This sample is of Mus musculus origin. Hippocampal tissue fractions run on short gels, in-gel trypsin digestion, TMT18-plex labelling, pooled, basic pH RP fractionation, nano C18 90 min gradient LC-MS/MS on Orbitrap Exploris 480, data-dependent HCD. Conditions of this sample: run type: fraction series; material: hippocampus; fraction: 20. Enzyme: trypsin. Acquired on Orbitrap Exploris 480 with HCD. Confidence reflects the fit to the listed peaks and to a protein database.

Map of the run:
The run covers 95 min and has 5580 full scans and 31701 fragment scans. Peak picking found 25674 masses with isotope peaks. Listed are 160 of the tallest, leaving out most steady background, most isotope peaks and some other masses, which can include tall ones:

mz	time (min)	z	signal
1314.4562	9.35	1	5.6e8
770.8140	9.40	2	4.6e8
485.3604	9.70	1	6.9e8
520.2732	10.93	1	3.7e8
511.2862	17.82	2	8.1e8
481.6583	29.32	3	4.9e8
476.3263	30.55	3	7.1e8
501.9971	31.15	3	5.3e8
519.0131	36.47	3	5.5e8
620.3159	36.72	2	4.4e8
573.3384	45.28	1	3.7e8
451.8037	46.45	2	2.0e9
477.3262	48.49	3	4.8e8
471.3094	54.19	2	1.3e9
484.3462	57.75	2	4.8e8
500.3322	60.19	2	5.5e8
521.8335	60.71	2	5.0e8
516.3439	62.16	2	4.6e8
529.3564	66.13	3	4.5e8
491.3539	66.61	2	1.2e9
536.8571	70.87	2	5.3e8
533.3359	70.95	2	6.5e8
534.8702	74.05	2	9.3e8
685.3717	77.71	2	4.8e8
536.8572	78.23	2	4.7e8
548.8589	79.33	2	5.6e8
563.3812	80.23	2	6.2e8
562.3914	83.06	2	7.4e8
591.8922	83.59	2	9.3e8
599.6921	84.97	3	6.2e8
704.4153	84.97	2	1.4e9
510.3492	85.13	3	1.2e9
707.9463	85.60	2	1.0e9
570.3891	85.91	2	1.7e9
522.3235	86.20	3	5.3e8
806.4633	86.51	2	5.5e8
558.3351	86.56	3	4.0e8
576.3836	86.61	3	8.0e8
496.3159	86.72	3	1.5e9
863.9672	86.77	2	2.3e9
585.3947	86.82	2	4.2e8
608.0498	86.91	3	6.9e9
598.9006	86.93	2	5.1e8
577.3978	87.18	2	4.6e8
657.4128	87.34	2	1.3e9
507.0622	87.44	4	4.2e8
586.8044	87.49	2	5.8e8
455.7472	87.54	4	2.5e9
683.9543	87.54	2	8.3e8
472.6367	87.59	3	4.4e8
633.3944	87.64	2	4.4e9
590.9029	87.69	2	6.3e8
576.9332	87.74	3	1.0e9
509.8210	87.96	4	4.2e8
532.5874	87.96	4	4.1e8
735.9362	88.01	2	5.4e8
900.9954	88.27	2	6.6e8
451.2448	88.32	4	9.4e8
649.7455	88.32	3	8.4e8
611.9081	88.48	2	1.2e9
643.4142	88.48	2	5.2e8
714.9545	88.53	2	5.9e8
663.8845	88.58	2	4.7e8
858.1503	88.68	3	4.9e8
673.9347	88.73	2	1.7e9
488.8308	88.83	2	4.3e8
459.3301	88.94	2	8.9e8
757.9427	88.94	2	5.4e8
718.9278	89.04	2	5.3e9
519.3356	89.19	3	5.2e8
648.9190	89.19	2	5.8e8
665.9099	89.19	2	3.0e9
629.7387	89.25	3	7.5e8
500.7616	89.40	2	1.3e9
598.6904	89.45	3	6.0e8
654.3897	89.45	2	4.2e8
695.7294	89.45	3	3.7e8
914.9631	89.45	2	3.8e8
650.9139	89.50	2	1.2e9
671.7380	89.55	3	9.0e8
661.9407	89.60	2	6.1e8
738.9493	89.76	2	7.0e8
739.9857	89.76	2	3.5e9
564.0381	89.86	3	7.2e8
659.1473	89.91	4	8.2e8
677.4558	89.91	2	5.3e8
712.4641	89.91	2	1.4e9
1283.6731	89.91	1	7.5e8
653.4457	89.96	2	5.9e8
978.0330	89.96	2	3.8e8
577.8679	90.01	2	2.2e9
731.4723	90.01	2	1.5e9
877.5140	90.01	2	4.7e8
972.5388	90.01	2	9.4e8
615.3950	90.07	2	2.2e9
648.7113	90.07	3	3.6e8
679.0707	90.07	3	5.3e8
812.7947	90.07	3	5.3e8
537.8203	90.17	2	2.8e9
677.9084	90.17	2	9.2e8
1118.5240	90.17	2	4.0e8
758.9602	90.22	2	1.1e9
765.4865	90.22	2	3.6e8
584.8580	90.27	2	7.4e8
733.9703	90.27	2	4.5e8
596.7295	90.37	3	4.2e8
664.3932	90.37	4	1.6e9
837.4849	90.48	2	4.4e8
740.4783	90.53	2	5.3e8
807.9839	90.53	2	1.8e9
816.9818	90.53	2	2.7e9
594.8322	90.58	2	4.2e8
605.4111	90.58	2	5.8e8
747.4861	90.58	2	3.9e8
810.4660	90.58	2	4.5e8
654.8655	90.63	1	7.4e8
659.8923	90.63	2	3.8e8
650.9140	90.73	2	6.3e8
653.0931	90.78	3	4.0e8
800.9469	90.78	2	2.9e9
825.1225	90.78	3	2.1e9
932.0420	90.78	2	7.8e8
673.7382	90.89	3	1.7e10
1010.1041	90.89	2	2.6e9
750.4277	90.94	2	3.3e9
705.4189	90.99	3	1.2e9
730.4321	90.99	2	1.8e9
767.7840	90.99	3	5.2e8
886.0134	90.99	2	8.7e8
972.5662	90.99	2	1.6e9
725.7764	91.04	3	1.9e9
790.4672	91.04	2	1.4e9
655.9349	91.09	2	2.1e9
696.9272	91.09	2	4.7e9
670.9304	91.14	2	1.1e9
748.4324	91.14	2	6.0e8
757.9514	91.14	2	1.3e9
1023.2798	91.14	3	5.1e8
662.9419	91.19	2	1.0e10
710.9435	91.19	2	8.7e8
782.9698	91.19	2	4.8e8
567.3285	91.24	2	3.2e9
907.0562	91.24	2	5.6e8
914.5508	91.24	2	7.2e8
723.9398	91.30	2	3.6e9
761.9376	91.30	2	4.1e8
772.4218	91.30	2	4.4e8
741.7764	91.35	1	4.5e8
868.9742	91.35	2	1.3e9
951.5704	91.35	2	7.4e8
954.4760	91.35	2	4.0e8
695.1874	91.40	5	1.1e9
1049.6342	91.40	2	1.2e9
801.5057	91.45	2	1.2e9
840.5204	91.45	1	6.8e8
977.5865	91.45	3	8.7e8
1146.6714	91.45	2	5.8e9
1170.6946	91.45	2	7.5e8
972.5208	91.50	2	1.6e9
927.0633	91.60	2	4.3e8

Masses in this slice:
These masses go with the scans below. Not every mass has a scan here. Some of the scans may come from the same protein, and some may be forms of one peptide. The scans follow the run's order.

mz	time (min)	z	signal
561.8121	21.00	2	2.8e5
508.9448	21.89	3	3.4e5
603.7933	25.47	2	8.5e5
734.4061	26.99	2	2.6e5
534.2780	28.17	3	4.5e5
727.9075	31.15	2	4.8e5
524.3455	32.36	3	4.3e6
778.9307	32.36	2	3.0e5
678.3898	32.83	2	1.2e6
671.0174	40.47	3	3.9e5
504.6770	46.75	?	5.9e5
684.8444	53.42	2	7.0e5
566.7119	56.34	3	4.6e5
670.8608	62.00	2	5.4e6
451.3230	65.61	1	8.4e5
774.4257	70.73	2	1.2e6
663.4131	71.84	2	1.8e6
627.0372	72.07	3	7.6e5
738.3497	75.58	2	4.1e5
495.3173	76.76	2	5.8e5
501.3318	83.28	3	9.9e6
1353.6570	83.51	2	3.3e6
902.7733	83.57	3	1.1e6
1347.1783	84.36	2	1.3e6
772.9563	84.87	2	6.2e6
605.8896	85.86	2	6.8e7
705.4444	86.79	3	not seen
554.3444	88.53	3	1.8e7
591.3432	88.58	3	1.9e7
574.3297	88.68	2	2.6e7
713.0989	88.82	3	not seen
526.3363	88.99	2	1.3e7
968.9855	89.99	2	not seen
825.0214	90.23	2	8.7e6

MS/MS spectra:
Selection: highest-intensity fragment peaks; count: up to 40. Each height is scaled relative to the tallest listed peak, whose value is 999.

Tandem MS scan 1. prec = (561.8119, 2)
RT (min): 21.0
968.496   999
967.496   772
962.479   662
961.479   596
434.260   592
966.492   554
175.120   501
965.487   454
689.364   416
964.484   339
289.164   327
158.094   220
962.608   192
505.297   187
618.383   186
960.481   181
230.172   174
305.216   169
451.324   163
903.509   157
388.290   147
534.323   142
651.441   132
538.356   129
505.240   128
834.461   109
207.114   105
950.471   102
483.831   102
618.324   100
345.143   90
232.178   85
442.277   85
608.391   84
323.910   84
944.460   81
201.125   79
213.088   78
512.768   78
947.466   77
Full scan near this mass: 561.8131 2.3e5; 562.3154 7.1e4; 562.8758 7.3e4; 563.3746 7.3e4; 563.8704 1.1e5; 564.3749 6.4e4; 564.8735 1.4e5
Leading candidate: [+304.2071]-EAISEGGR, probability 99%
From: Biorientation of chromosomes in cell division protein 1-like 1 (Bod1l, E9Q6J5)
What each peak is:
mz,ion
434.260,b1
175.120,y1
689.364,y7
289.164,y3
158.094,y1-NH3
505.297,b2
618.383,b3
305.216,intact tag
505.240,y5
834.461,b5
618.324,y6

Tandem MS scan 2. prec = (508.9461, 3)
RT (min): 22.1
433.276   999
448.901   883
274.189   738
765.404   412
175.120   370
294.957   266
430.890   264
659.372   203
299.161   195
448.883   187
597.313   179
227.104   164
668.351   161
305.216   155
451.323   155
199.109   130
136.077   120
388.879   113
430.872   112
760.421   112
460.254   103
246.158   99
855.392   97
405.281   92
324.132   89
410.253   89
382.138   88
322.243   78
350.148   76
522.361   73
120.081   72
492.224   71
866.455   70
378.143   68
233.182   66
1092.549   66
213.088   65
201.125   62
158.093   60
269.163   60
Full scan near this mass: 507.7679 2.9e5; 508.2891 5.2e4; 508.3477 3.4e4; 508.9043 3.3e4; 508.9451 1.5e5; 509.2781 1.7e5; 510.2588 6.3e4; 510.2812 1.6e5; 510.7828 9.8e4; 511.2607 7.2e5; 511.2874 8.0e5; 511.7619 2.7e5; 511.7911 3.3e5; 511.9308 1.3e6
Leading candidate: [+304.2071]-QPETPAHADVR, probability 99%
From: CUB and sushi domain-containing protein 1 (Csmd1, Q923L3)
What each peak is:
mz,ion
433.276,b1
274.189,y2
765.404,y7
175.120,y1
659.372,b3
299.161,y5 2+
597.313,y5
227.104,int PE
668.351,y6
305.216,intact tag
199.109,int TP
760.421,b4
460.254,y4
405.281,a1
324.132,int HAD
492.224,int PAHAD
866.455,y8
1092.549,y10
158.093,y1-NH3

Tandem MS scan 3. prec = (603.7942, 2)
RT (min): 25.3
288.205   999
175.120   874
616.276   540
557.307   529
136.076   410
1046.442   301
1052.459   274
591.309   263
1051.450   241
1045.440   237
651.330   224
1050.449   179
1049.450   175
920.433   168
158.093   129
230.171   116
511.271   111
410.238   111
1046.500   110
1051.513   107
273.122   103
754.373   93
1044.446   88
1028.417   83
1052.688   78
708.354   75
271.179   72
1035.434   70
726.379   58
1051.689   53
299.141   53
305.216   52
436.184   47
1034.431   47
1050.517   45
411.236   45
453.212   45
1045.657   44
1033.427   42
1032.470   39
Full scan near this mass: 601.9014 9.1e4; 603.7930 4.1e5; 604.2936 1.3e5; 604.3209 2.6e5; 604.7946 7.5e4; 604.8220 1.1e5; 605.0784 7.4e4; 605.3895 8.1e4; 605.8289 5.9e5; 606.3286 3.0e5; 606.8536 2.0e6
Leading candidate: [+304.2071]-GNDYYDR, probability 80%
From: Solute carrier family 12 member 4 (Slc12a4, Q9JIS8), if the peptide is right
What each peak is:
mz,ion
175.120,y1
616.276,y4
136.076,immonium Y
591.309,b3
158.093,y1-NH3
273.122,y2-NH3
754.373,b4
726.379,a4
305.216,intact tag
436.184,y3-NH3
453.212,y3
1032.470,b6
Likely co-fragmented peptide: [+304.2071]-SSGDGPDLR, charge 2, m/z 604.32; its peaks: y2 288.205, y5 557.307, b4 651.330, b5 708.354, b7 920.433

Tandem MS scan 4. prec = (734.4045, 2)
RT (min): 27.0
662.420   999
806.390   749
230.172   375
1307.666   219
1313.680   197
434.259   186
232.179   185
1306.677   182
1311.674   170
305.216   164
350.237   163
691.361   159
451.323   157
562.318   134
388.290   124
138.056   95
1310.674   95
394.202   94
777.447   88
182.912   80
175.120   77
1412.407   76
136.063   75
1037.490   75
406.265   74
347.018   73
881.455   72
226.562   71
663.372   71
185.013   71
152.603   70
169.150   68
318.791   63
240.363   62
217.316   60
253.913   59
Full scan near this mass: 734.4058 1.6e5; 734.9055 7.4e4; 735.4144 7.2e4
Leading candidate: [+304.2071]-EQEDPNK[+304.2071], probability 95%
From: Disheveled-associated activator of morphogenesis 2 (Daam2, Q80U19)
What each peak is:
mz,ion
662.420,y3
806.390,b4
434.259,b1
305.216,intact tag
691.361,b3
451.323,y1
562.318,b2
777.447,y4
406.265,a1
663.372,a3

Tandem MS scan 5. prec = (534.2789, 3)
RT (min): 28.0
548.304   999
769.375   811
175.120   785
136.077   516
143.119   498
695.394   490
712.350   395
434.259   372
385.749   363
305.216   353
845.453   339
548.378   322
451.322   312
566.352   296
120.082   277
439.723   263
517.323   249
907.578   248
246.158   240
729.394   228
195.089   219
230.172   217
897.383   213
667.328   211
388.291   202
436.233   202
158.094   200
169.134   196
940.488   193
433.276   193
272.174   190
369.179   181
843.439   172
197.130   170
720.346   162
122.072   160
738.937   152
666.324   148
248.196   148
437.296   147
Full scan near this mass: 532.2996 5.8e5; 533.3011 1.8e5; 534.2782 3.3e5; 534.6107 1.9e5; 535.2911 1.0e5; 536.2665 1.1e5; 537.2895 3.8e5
Leading candidate: [+304.2071]-EYDGHEDK[+304.2071], probability 99%
From: Angiomotin-like protein 1 (Amotl1, Q9D4H4)
What each peak is:
mz,ion
769.375,b4
136.077,immonium Y
695.394,y3
712.350,b3
434.259,b1
305.216,intact tag
451.322,y1
566.352,y2
436.233,y5-H2O 2+

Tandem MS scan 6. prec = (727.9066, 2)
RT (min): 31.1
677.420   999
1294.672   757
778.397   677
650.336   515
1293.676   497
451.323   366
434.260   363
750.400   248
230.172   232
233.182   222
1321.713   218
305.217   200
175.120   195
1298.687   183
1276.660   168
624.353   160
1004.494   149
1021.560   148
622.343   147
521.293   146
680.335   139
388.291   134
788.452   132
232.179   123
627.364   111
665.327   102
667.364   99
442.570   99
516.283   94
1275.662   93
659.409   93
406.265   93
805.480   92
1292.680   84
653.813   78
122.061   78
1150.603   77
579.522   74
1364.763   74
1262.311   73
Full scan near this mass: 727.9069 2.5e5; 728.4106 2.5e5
Leading candidate: [+304.2071]-ESEQPEK[+304.2071], probability 95%
From: E3 ubiquitin-protein ligase RBBP6 (Rbbp6, P97868)
What each peak is:
mz,ion
677.420,y3
778.397,b4
650.336,b3
451.323,y1
434.260,b1
750.400,a4
305.217,intact tag
1004.494,b6
1021.560,y6
622.343,a3
521.293,b2
788.452,y4-NH3
659.409,y3-H2O
406.265,a1
805.480,y4

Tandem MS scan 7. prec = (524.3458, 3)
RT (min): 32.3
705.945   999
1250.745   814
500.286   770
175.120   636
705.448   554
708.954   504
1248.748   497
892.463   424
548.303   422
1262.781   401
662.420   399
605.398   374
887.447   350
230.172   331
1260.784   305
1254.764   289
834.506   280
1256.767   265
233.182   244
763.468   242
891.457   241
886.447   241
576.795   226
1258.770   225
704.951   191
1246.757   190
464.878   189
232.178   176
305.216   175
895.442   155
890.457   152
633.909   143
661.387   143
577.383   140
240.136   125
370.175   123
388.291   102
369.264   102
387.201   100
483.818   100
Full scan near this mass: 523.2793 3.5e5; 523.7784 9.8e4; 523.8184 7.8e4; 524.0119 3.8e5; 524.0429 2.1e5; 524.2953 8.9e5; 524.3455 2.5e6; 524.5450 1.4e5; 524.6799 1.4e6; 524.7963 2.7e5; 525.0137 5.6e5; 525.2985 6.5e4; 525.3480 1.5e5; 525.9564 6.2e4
Leading candidate: [+304.2071]-K[+304.2071]ATGPGK[+304.2071], probability 90%
From: Large ribosomal subunit protein eL14 (Rpl14, Q9CR57)
What each peak is:
mz,ion
662.420,y4
605.398,y3
834.506,y6
763.468,y5
305.216,intact tag
369.264,b1 2+
483.818,b4 2+
Likely co-fragmented peptide: [+304.2071]-AGDLPDR, charge 2, m/z 524.30; its peaks: y1 175.120, y3 387.201, y4 500.286, b3 548.303, b4 661.387

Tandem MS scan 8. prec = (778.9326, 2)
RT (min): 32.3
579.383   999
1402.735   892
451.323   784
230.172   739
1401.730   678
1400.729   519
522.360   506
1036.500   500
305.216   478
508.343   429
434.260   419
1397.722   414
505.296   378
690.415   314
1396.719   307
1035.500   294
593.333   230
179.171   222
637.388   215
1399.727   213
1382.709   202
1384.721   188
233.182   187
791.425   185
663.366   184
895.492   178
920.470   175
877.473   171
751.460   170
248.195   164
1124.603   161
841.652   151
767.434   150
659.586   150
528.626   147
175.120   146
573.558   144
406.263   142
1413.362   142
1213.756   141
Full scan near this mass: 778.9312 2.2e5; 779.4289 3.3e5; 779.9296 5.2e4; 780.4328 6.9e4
Leading candidate: [+304.2071]-EASAQEDAK[+304.2071], probability 99%
From: Endoplasmic reticulum metallopeptidase 1 (Ermp1, Q3UVK0)
What each peak is:
mz,ion
451.323,y1
522.360,y2
305.216,intact tag
434.260,b1
505.296,b2
1035.500,b7
637.388,y3
791.425,b5
663.366,b4
920.470,b6
877.473,y5-NH3
406.263,a1

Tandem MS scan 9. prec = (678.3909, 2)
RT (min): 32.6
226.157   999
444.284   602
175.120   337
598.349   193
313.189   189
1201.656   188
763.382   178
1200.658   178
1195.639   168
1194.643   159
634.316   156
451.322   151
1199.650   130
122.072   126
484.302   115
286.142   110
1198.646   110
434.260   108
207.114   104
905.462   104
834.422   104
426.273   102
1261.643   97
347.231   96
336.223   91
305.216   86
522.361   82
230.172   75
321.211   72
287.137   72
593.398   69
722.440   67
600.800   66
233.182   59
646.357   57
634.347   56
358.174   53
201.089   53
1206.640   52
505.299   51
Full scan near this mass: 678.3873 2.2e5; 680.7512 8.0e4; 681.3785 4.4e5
Leading candidate: [+304.2071]-EAEEAAK[+304.2071], probability 99%
From: Macoilin (Maco1, Q7TQE6)
What each peak is:
mz,ion
763.382,b4
451.322,y1
434.260,b1
905.462,b6
834.422,b5
305.216,intact tag
522.361,y2
593.398,y3
722.440,y4
634.347,b3
505.299,b2

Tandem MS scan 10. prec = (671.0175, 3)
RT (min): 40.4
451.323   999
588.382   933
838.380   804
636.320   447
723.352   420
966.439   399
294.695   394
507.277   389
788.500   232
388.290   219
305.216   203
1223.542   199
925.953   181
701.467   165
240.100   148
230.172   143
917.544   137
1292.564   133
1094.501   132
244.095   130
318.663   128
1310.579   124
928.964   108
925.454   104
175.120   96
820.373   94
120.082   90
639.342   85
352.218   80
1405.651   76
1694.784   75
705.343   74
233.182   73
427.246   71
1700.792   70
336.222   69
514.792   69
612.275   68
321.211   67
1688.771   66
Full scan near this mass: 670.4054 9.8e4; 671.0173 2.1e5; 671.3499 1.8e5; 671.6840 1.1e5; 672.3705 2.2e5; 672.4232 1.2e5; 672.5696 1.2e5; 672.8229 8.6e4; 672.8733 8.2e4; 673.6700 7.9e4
Leading candidate: [+304.2071]-SDESDQQESLHK[+304.2071], probability 99%
From: Translation initiation factor eIF2B subunit beta (Eif2b2, Q99LD9)
What each peak is:
mz,ion
451.323,y1
588.382,y2
838.380,b5
636.320,b3
723.352,b4
966.439,b6
294.695,y2 2+
507.277,b2
788.500,y4
305.216,intact tag
1223.542,b8
701.467,y3
917.544,y5
1292.564,b9-H2O
1094.501,b7
244.095,int DQ
1310.579,b9
820.373,b5-H2O
1405.651,b10-H2O
705.343,b4-H2O
514.792,y6-NH3 2+

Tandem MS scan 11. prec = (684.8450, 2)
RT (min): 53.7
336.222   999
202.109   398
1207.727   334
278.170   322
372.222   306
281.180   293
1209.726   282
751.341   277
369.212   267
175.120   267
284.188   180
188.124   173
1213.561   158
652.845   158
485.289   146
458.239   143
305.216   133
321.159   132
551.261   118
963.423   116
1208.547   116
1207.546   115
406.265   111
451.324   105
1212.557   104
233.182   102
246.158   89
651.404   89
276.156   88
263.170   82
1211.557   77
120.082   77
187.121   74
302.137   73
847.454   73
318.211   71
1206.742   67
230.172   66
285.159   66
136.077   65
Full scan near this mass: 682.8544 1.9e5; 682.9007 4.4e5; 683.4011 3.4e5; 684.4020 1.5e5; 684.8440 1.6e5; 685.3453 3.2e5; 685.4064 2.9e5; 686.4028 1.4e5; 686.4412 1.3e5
Leading candidate: [+304.2071]-TPDAEGFGDR, probability 70%
From: Ankyrin repeat domain-containing protein 27 (Ankrd27, Q3UMR0), if the peptide is right
What each peak is:
mz,ion
751.341,y7
175.120,y1
305.216,intact tag
551.261,y5
963.423,y9
406.265,b1
120.082,immonium F

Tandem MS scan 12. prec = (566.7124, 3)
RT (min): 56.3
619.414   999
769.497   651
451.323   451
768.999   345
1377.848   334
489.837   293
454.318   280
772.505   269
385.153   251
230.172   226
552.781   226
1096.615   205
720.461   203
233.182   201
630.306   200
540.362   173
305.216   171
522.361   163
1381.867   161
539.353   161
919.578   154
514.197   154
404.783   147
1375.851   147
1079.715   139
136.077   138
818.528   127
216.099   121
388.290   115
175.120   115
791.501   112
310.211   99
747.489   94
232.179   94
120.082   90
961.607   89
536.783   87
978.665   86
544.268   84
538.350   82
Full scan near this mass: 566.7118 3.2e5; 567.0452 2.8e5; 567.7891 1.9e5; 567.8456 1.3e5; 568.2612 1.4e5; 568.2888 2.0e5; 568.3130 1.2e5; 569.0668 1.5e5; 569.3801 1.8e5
Leading candidate: [+304.2071]-K[+304.2071]AVATPAK[+304.2071], probability 99%
From: Nucleolin (Ncl, P09405)
What each peak is:
mz,ion
619.414,y3
451.323,y1
489.837,b4 2+
454.318,b3 2+
720.461,y4
540.362,b5 2+
305.216,intact tag
522.361,y2
404.783,b2 2+
1079.715,b5
791.501,y5
310.211,y3 2+
961.607,y7
978.665,b4

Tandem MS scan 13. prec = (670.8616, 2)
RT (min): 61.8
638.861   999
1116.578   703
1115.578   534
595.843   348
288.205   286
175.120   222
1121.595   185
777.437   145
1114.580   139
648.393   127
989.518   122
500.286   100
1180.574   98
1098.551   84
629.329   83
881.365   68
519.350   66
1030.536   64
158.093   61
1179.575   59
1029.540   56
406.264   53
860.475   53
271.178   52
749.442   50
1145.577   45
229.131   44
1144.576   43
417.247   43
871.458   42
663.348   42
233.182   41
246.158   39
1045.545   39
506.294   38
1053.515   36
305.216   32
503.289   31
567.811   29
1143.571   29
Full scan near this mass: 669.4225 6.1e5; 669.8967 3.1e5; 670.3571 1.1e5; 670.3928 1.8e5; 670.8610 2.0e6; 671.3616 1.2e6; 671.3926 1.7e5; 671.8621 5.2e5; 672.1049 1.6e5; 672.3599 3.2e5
Leading candidate: [+304.2071]-TLEEM[+15.9949]ELR, probability 99%
From: ERC protein 2 (Erc2, Q6PH08) (or a close relative)
What each peak is:
mz,ion
638.861,precursor-CH4SO 2+
288.205,y2
175.120,y1
777.437,b4
648.393,b3
989.518,b6-CH4SO
500.286,y4-CH4SO
629.329,y5-CH4SO
519.350,b2
158.093,y1-NH3
406.264,b1
860.475,b5-CH4SO
271.178,y2-NH3
749.442,a4
417.247,y3
871.458,y7-CH4SO
1053.515,b6
305.216,intact tag

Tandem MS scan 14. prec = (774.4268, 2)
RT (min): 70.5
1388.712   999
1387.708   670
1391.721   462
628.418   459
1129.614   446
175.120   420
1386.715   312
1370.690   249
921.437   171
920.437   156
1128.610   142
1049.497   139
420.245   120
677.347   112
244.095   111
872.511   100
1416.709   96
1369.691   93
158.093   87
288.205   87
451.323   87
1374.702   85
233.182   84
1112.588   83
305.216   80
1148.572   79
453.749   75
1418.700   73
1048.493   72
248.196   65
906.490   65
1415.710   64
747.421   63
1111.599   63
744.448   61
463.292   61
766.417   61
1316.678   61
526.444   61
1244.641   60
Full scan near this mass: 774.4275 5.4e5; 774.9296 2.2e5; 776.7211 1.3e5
Leading candidate: [+304.2071]-DQEQDQVLLR, probability 99%
From: Interleukin-33 (Il33, Q8BVZ5)
What each peak is:
mz,ion
628.418,y5
175.120,y1
921.437,b5 M+1
920.437,b5
1128.610,y9
420.245,b1
677.347,b3
158.093,y1-NH3
288.205,y2
305.216,intact tag
1048.493,b6

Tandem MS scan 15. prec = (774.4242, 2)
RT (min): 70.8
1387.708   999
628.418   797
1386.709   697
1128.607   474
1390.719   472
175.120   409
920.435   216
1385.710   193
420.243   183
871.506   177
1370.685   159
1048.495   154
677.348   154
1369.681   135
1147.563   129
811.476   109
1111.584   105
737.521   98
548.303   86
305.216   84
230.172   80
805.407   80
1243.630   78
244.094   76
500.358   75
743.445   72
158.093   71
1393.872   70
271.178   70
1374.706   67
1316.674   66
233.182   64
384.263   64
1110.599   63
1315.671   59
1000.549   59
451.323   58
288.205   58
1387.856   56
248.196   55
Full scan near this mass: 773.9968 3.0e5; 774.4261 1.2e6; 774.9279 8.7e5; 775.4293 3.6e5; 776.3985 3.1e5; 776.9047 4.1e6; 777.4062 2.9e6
The same precursor as scan 14 and at about the same time. The peaks in common include that scan's b1, b3, b5, b6, y1, y2, y5 and y9.
Leading candidate: [+304.2071]-DQEQDQVLLR, probability 99%
From: Interleukin-33 (Il33, Q8BVZ5)
What each peak is:
mz,ion
628.418,y5
1128.607,y9
175.120,y1
920.435,b5
420.243,b1
871.506,y7
1048.495,b6
677.348,b3
1147.563,b7
1111.584,y9-NH3
548.303,b2
305.216,intact tag
805.407,b4
1243.630,b8-NH3
244.094,int QD
500.358,y4
743.445,y6
158.093,y1-NH3
271.178,y2-NH3
384.263,y3-NH3
1110.599,y9-H2O
1000.549,y8
288.205,y2

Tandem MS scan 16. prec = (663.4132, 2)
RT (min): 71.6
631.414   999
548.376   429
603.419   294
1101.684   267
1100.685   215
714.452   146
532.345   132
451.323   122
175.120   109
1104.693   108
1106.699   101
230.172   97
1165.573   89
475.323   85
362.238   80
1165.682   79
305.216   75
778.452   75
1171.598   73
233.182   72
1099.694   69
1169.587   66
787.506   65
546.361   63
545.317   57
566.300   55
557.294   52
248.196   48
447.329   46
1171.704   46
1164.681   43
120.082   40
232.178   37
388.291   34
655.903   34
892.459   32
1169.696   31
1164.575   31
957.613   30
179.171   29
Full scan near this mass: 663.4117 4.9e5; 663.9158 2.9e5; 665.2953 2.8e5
Leading candidate: [+304.2071]-GLGVM[+15.9949]PK[+304.2071], probability 99%
From: Coronin-2B (Coro2b, Q8BH44)
What each peak is:
mz,ion
631.414,b4
548.376,y2
603.419,a4
714.452,b5-CH4SO
532.345,b3
451.323,y1
475.323,b2
362.238,b1
305.216,intact tag
778.452,b5
787.506,y5-CH4SO
447.329,a2

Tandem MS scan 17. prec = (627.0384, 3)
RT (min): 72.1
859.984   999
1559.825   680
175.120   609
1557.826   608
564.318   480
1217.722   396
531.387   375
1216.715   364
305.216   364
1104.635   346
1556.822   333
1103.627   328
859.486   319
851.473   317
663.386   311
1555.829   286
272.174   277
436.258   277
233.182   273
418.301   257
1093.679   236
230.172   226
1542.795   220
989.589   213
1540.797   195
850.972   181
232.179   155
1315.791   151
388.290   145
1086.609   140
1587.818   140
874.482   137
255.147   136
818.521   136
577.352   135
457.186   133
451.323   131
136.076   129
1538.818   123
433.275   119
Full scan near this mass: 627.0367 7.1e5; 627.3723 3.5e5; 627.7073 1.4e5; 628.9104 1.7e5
Leading candidate: [+304.2071]-MQVLNGNGGK[+304.2071]PR, probability 99%
From: Connector enhancer of kinase suppressor of ras 2 (Cnksr2, Q80YA9)
What each peak is:
mz,ion
175.120,y1
564.318,b2
1217.722,y9 M+1
1216.715,y9
305.216,intact tag
1104.635,y8 M+1
1103.627,y8
663.386,b3
272.174,y2
436.258,b1
989.589,y7
1315.791,y10
1086.609,y8-NH3
255.147,y2-NH3
818.521,y5

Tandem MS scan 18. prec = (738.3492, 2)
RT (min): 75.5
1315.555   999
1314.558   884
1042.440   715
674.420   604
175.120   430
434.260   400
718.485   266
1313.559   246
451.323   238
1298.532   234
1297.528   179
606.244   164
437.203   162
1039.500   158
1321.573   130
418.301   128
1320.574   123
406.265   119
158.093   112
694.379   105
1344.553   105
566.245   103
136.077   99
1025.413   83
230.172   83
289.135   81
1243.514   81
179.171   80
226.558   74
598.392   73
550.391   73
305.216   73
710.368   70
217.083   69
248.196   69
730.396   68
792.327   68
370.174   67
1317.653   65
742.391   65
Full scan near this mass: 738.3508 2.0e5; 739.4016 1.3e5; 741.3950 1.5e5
Leading candidate: [+304.2071]-EPYSEEMMR, probability 99%
From: Tight junction protein 1 (Tjp1, P39447)
What each peak is:
mz,ion
1042.440,y8
175.120,y1
434.260,b1
606.244,int PYSEE
437.203,y3
1039.500,b6
406.265,a1
158.093,y1-NH3
694.379,b3
566.245,y4
136.077,immonium Y
1025.413,y8-NH3
289.135,y2-NH3
305.216,intact tag

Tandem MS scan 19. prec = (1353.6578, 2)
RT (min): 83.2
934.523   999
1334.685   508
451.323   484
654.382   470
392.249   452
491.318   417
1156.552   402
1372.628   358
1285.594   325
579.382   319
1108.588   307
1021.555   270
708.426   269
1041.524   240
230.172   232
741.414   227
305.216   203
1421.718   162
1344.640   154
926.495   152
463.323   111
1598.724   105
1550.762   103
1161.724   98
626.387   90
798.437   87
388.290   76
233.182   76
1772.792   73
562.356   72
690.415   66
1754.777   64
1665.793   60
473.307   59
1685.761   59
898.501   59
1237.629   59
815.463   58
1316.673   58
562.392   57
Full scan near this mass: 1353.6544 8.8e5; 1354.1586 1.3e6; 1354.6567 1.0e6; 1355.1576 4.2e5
Leading candidate: [+304.2071]-SVYSGQDDESPESSPEEQK[+304.2071], probability 99%
From: Ankyrin-2 (Ank2, Q8C8R3)
What each peak is:
mz,ion
934.523,y5
1334.685,y9
451.323,y1
654.382,b3
392.249,b1
491.318,b2
1156.552,b8
1372.628,b10
1285.594,b9
579.382,y2
1108.588,y7
1021.555,y6
708.426,y3
1041.524,b7
741.414,b4
305.216,intact tag
1421.718,y10
1344.640,precursor-H2O 2+
926.495,b6
463.323,a2
1598.724,b12
1550.762,y11
626.387,a3
798.437,b5
1772.792,b14
562.356,y2-NH3
690.415,y3-H2O
1754.777,b14-H2O
1665.793,y12
473.307,b2-H2O
1685.761,b13
898.501,a6
1237.629,y8
1316.673,y9-H2O

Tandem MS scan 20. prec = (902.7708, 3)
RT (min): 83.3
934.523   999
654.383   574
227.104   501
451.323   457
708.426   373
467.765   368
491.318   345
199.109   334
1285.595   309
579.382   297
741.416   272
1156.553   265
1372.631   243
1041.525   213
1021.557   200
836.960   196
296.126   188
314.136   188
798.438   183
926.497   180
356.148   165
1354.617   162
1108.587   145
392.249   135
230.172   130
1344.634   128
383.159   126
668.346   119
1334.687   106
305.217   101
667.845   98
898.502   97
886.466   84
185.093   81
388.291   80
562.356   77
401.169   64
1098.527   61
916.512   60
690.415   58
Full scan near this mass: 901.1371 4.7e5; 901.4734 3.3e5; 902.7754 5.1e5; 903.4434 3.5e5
Same neutral mass as scan 19, in a different charge state and at about the same time. The peaks in common include that scan's b10, y1, y2, y3, y5, y6, y7 and y9.
Leading candidate: [+304.2071]-SVYSGQDDESPESSPEEQK[+304.2071], probability 99%
From: Ankyrin-2 (Ank2, Q8C8R3)
What each peak is:
mz,ion
934.523,y5
654.383,b3
227.104,int PE
451.323,y1
708.426,y3
467.765,y5 2+
491.318,b2
199.109,int PE-CO
1285.595,b9
579.382,y2
741.416,b4
1156.553,b8
1372.631,b10
1041.525,b7
1021.557,y6
296.126,int ESP-H2O
314.136,int ESP
798.438,b5
926.497,b6
356.148,int PEE
1354.617,b10-H2O
1108.587,y7
392.249,b1
1344.634,a10
668.346,y9 2+ M+1
1334.687,y9
305.217,intact tag
667.845,y9 2+
898.502,a6
185.093,int SP
562.356,y2-NH3
401.169,int SPES
916.512,y5-H2O
690.415,y3-H2O

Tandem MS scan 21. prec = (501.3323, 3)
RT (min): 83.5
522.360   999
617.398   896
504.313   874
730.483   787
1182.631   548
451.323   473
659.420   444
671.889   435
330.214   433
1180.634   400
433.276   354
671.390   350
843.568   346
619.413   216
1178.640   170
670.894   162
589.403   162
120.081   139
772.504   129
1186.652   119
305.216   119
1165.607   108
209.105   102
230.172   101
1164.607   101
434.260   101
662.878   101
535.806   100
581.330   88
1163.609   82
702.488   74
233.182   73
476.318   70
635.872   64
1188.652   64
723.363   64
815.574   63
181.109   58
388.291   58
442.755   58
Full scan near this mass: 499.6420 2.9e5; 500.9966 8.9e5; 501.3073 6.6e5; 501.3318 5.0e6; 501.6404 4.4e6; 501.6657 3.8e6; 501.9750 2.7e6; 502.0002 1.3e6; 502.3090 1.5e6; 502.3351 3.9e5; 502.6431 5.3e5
Leading candidate: [+304.2071]-QAILLHAK[+304.2071], probability 99%
From: Dephospho-CoA kinase domain-containing protein (Dcakd, Q8BHC4)
What each peak is:
mz,ion
522.360,y2
617.398,b3
504.313,b2
730.483,b4
451.323,y1
659.420,y3
330.214,y3 2+
433.276,b1
843.568,b5
589.403,a3
772.504,y4
305.216,intact tag
209.105,int HA
702.488,a4
476.318,a2
815.574,a5
181.109,int HA-CO

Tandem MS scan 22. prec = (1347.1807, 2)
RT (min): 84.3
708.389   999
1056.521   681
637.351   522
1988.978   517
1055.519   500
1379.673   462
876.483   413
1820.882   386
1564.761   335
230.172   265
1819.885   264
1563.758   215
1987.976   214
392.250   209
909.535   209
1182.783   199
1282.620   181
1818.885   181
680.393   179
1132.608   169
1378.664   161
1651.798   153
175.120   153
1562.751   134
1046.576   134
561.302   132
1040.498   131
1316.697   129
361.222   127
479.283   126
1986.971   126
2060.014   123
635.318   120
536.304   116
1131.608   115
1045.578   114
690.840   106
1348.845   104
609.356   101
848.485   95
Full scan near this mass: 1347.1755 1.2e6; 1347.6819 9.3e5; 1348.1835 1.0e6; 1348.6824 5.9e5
Leading candidate: [+304.2071]-SSGTAPAPASPSPPEPGPGGEAESVR, probability 90%
From: Spastin (Spast, Q9QYY8)
What each peak is:
mz,ion
708.389,b5
637.351,b4
1055.519,y11
876.483,b7
1564.761,y16 M+2
1563.758,y16 M+1
392.250,b1
680.393,a5
1378.664,y14
175.120,y1
1562.751,y16
561.302,y5
361.222,y3
479.283,b2
536.304,b3
1131.608,b10
609.356,a4
848.485,a7

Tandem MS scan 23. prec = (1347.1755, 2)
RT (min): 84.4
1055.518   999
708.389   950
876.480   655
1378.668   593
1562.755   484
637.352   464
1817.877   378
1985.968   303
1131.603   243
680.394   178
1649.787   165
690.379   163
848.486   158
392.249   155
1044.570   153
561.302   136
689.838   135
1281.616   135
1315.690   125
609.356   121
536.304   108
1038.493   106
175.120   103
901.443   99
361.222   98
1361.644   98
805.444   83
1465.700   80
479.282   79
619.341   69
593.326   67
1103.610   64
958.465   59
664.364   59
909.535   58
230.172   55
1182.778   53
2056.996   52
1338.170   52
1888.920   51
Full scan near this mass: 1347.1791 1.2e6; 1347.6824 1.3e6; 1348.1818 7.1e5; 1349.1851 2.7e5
The same precursor as scan 22 and at about the same time. Recurring here: scan 22's b7, b10, y1, y3, y5, y11, y14 and y16.
Leading candidate: [+304.2071]-SSGTAPAPASPSPPEPGPGGEAESVR, probability 99%
From: Spastin (Spast, Q9QYY8)
What each peak is:
mz,ion
1055.518,y11
708.389,b5
876.480,b7
1378.668,y14
1562.755,y16
637.352,b4
1817.877,y19
1985.968,y21
1131.603,b10
680.394,a5
1649.787,y17
690.379,b5-H2O
848.486,a7
392.249,b1
1044.570,b9
561.302,y5
689.838,y14 2+
1281.616,y13
1315.690,b12
609.356,a4
536.304,b3
1038.493,y11-NH3
175.120,y1
901.443,y9
361.222,y3
1361.644,y14-NH3
805.444,b6
1465.700,y15
479.282,b2
619.341,b4-H2O
1103.610,a10
958.465,y10
2056.996,y22
1338.170,precursor-H2O 2+
1888.920,y20

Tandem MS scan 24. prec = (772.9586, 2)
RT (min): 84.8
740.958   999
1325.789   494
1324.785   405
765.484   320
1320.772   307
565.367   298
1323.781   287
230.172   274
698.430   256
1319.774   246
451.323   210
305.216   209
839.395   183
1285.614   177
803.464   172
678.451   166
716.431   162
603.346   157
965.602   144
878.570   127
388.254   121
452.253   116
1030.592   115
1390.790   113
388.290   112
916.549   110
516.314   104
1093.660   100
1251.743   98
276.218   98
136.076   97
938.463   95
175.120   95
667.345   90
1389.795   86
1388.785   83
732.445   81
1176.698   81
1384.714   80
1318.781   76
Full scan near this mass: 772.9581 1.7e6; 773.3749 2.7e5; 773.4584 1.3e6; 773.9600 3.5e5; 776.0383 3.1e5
Leading candidate: [+304.2071]-M[+15.9949]QSLSLNK[+304.2071], probability 99%
From: 28 kDa heat- and acid-stable phosphoprotein (Pdap1, Q3UHX2)
What each peak is:
mz,ion
740.958,precursor-CH4SO 2+
765.484,y4
565.367,y2
451.323,y1
305.216,intact tag
803.464,b5-CH4SO
678.451,y3
716.431,b4-CH4SO
603.346,b3-CH4SO
965.602,y6
878.570,y5
452.253,b1
1030.592,b7-CH4SO
916.549,b6-CH4SO
516.314,b2-CH4SO
1093.660,y7
667.345,b3

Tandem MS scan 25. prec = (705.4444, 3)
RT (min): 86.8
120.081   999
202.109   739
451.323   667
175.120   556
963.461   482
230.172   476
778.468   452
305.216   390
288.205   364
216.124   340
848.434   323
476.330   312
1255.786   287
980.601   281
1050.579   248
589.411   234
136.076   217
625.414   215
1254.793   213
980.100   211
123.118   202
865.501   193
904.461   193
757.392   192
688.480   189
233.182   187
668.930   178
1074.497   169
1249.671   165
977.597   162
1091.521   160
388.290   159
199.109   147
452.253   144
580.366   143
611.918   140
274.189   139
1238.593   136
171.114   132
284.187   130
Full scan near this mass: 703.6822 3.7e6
Leading candidate: [+304.2071]-K[+304.2071]ITIGQSPTEK[+304.2071], probability 99%
From: C-1-tetrahydrofolate synthase, cytoplasmic (Mthfd1, Q922D8)
What each peak is:
mz,ion
451.323,y1
778.468,y4
305.216,intact tag
476.330,b3 2+
1050.579,y7
625.414,b6 2+
865.501,y5
668.930,b7 2+
580.366,y2

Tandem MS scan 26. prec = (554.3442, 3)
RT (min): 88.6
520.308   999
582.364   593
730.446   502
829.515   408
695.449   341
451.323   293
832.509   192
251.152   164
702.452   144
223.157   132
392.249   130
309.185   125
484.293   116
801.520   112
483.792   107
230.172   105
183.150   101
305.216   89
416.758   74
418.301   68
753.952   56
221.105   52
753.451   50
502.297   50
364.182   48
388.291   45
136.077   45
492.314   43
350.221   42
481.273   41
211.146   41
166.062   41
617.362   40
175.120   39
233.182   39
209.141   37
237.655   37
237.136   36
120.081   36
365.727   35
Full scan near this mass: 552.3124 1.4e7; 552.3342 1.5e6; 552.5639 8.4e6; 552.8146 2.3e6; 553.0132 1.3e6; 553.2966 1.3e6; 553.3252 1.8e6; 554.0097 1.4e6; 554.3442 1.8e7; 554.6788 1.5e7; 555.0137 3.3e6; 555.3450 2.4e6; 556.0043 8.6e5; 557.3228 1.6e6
Leading candidate: [+304.2071]-SQPLVHLMK[+304.2071], probability 99%
From: SEC24 homolog B, COPII coat complex component (Sec24b, Q80ZX0)
What each peak is:
mz,ion
520.308,b2
582.364,y2
730.446,b4
829.515,b5
695.449,y3
451.323,y1
832.509,y4
251.152,int HL
702.452,a4
223.157,int HL-CO
392.249,b1
484.293,b6 2+ M+1
801.520,a5
483.792,b6 2+
183.150,int PL-CO
305.216,intact tag
416.758,y4 2+
502.297,b2-H2O
492.314,a2
350.221,int LVH
211.146,int PL
617.362,b3
209.141,int VH-CO
237.136,int VH

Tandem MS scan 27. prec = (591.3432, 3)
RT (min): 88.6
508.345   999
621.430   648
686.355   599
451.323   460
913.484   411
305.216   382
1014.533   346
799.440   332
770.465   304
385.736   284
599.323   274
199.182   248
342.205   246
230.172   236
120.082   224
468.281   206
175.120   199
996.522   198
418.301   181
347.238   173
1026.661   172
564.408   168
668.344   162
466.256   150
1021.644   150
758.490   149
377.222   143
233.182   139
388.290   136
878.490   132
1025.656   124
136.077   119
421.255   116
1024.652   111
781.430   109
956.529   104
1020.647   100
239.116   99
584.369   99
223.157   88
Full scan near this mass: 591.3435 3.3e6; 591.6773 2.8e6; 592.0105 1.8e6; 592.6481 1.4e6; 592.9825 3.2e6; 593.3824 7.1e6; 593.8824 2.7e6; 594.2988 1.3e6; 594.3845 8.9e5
Leading candidate: [+304.2071]-YMSINTHLGK[+304.2071], probability 99%
From: Casein kinase I isoform gamma-1 (Csnk1g1, Q8BTH8) (or a close relative)
What each peak is:
mz,ion
508.345,y2
621.430,y3
686.355,b3
451.323,y1
913.484,b5
305.216,intact tag
1014.533,b6
799.440,b4
599.323,b2
468.281,b1
996.522,b6-H2O
668.344,b3-H2O
758.490,y4
136.077,immonium Y
781.430,b4-H2O
239.116,int TH

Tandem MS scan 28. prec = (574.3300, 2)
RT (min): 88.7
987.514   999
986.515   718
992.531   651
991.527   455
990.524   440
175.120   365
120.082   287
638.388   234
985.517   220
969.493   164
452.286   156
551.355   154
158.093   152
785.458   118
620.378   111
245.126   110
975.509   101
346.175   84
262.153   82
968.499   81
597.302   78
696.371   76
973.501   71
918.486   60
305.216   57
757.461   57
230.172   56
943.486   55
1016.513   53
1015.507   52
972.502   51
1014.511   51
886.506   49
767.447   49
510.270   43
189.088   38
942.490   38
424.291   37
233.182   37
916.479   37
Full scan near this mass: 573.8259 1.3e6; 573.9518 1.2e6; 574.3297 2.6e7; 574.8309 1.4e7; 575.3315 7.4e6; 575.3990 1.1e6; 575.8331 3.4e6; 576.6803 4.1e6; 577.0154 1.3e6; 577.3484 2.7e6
Leading candidate: [+304.2071]-FVSFTSR, probability 99%
From: Ephexin-1 (Ngef, Q8CHT1)
What each peak is:
mz,ion
175.120,y1
120.082,immonium F
638.388,b3
452.286,b1
551.355,b2
158.093,y1-NH3
785.458,b4
620.378,b3-H2O
245.126,y2-NH3
346.175,y3-NH3
262.153,y2
597.302,y5
696.371,y6
305.216,intact tag
757.461,a4
886.506,b5
767.447,b4-H2O
510.270,y4
424.291,a1

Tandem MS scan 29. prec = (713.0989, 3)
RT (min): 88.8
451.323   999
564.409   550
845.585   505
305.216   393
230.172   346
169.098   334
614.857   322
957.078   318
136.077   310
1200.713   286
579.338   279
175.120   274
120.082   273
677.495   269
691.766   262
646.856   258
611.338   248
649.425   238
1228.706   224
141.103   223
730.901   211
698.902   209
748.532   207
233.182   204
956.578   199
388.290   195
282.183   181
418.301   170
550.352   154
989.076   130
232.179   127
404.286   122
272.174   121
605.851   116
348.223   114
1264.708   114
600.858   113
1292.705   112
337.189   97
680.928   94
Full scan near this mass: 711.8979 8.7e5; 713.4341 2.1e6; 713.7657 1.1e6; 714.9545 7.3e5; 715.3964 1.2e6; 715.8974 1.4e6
Leading candidate: [+304.2071]-RPQSM[+15.9949]LTSAPALLK[+304.2071], probability 90%
From: Connector enhancer of kinase suppressor of ras 2 (Cnksr2, Q80YA9)
What each peak is:
mz,ion
451.323,y1
564.409,y2
845.585,y5
305.216,intact tag
677.495,y3
691.766,precursor-CH4SO 3+
646.856,b9 2+
611.338,b8 2+
1228.706,b9-CH4SO
730.901,b11 2+
748.532,y4
282.183,int PAL
1264.708,a9
1292.705,b9

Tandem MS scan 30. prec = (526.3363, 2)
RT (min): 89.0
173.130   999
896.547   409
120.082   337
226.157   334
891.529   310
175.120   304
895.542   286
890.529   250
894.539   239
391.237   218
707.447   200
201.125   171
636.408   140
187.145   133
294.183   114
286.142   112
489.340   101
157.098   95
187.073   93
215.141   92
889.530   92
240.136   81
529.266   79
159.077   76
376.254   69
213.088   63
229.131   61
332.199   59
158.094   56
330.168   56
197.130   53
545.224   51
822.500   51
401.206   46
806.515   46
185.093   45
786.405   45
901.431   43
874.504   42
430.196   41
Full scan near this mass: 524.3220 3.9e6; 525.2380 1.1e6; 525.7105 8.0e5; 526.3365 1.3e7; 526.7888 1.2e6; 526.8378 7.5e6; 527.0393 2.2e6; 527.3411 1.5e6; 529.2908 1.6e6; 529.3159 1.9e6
Leading candidate: [+304.2071]-ALFAVAR, probability 99%
From: Spastin (Spast, Q9QYY8) (or a close relative)
What each peak is:
mz,ion
120.082,immonium F
175.120,y1
707.447,b4
636.408,b3
489.340,b2
376.254,b1
229.131,y2-NH3
332.199,int LFA
158.094,y1-NH3
806.515,b5

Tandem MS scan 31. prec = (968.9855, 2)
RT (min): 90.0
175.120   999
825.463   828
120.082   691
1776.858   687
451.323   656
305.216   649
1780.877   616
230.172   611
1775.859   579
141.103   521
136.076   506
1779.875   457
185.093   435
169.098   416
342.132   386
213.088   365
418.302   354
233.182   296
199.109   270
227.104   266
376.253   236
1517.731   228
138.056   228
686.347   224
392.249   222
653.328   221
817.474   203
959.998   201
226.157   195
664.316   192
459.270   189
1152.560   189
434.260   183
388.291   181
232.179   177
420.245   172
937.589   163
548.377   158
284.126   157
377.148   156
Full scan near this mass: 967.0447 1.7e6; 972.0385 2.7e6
Leading candidate: [+304.2071]-DEHVQELESYIDR, probability 90%
From: Rab11 family-interacting protein 5 (Rab11fip5, Q6ZQ33)
What each peak is:
mz,ion
175.120,y1
305.216,intact tag
136.076,immonium Y
1517.731,y12
686.347,b3
392.249,a1
653.328,y5
1152.560,y9
420.245,b1

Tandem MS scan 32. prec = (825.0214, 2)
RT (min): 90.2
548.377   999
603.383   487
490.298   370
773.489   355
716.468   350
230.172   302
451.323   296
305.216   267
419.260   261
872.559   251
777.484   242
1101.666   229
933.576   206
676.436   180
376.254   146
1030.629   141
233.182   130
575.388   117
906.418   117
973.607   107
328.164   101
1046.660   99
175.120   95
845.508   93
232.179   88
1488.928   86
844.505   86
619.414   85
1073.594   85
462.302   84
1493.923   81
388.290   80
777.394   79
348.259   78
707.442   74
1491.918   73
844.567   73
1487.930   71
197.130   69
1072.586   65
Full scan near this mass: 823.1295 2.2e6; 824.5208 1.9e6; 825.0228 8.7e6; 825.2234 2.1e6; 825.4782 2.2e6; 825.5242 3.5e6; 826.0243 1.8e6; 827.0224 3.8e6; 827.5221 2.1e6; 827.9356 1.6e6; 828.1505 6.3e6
Leading candidate: [+304.2071]-NALLGVTGAPK[+304.2071], probability 99%
From: Deubiquitinating protein VCPIP1 (Vcpip1, Q8CDG3)
What each peak is:
mz,ion
548.377,y2
603.383,b3
490.298,b2
773.489,b5
716.468,b4
451.323,y1
305.216,intact tag
419.260,b1
872.559,b6
777.484,y5
1101.666,b9
933.576,y7
676.436,y4
1030.629,b8
575.388,a3
973.607,b7
1046.660,y8
619.414,y3
462.302,a2
844.567,a6

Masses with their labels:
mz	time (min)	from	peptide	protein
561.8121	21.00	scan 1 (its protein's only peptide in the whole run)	[+304.2071]-EAISEGGR	Bod1l (rests on one peptide)
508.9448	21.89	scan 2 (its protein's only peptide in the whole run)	[+304.2071]-QPETPAHADVR	Csmd1 (rests on one peptide)
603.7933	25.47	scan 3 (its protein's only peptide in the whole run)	[+304.2071]-GNDYYDR (uncertain)	Slc12a4, if the peptide is right (rests on one peptide)
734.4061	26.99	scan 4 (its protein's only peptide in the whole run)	[+304.2071]-EQEDPNK[+304.2071]	Daam2 (rests on one peptide)
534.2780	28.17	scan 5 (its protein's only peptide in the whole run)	[+304.2071]-EYDGHEDK[+304.2071]	Amotl1 (rests on one peptide)
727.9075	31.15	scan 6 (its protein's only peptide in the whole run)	[+304.2071]-ESEQPEK[+304.2071]	Rbbp6 (rests on one peptide)
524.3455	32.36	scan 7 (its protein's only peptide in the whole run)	[+304.2071]-K[+304.2071]ATGPGK[+304.2071]	Rpl14 (rests on one peptide)
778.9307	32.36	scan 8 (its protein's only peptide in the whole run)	[+304.2071]-EASAQEDAK[+304.2071]	Ermp1 (rests on one peptide)
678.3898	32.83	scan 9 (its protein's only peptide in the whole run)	[+304.2071]-EAEEAAK[+304.2071]	Maco1 (rests on one peptide)
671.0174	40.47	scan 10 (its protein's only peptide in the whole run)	[+304.2071]-SDESDQQESLHK[+304.2071]	Eif2b2 (rests on one peptide)
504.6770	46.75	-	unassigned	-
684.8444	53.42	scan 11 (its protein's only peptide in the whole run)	[+304.2071]-TPDAEGFGDR (uncertain)	Ankrd27, if the peptide is right (rests on one peptide)
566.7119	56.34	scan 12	[+304.2071]-K[+304.2071]AVATPAK[+304.2071]	Ncl
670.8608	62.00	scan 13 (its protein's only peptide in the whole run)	[+304.2071]-TLEEM[+15.9949]ELR	Erc2 (or a close relative) (rests on one peptide)
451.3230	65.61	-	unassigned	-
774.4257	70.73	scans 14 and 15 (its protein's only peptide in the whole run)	[+304.2071]-DQEQDQVLLR	Il33 (rests on one peptide)
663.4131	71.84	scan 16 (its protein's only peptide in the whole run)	[+304.2071]-GLGVM[+15.9949]PK[+304.2071]	Coro2b (rests on one peptide)
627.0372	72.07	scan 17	[+304.2071]-MQVLNGNGGK[+304.2071]PR	Cnksr2
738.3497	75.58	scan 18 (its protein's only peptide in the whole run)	[+304.2071]-EPYSEEMMR	Tjp1 (rests on one peptide)
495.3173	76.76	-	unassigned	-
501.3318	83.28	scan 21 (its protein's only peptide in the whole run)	[+304.2071]-QAILLHAK[+304.2071]	Dcakd (rests on one peptide)
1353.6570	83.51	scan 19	[+304.2071]-SVYSGQDDESPESSPEEQK[+304.2071]	Ank2
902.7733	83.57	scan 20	[+304.2071]-SVYSGQDDESPESSPEEQK[+304.2071]	Ank2
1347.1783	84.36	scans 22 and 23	[+304.2071]-SSGTAPAPASPSPPEPGPGGEAESVR	Spast
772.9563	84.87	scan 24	[+304.2071]-M[+15.9949]QSLSLNK[+304.2071]	Pdap1
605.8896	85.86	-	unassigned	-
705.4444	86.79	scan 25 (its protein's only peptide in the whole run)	[+304.2071]-K[+304.2071]ITIGQSPTEK[+304.2071]	Mthfd1 (rests on one peptide)
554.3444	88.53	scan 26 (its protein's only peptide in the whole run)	[+304.2071]-SQPLVHLMK[+304.2071]	Sec24b (rests on one peptide)
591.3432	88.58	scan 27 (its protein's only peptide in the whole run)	[+304.2071]-YMSINTHLGK[+304.2071]	Csnk1g1 (or a close relative) (rests on one peptide)
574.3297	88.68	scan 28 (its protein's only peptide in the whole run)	[+304.2071]-FVSFTSR	Ngef (rests on one peptide)
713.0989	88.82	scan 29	[+304.2071]-RPQSM[+15.9949]LTSAPALLK[+304.2071]	Cnksr2
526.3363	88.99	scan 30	[+304.2071]-ALFAVAR	Spast (or a close relative)
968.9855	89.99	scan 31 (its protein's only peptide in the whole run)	[+304.2071]-DEHVQELESYIDR	Rab11fip5 (rests on one peptide)
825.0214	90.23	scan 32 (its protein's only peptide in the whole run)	[+304.2071]-NALLGVTGAPK[+304.2071]	Vcpip1 (rests on one peptide)

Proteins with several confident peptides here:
- Scans 17 and 29: 2 peptides of Connector enhancer of kinase suppressor of ras 2 (Cnksr2, Q80YA9). These scans cover residues 296-309 and 832-843 of its 1032 residues.
- Scans 22, 23 and 30: 2 peptides of Spastin (Spast, Q9QYY8). These scans cover residues 90-115 and 423-429 of its 614 residues. 1 of the peptides could also come from a close relative.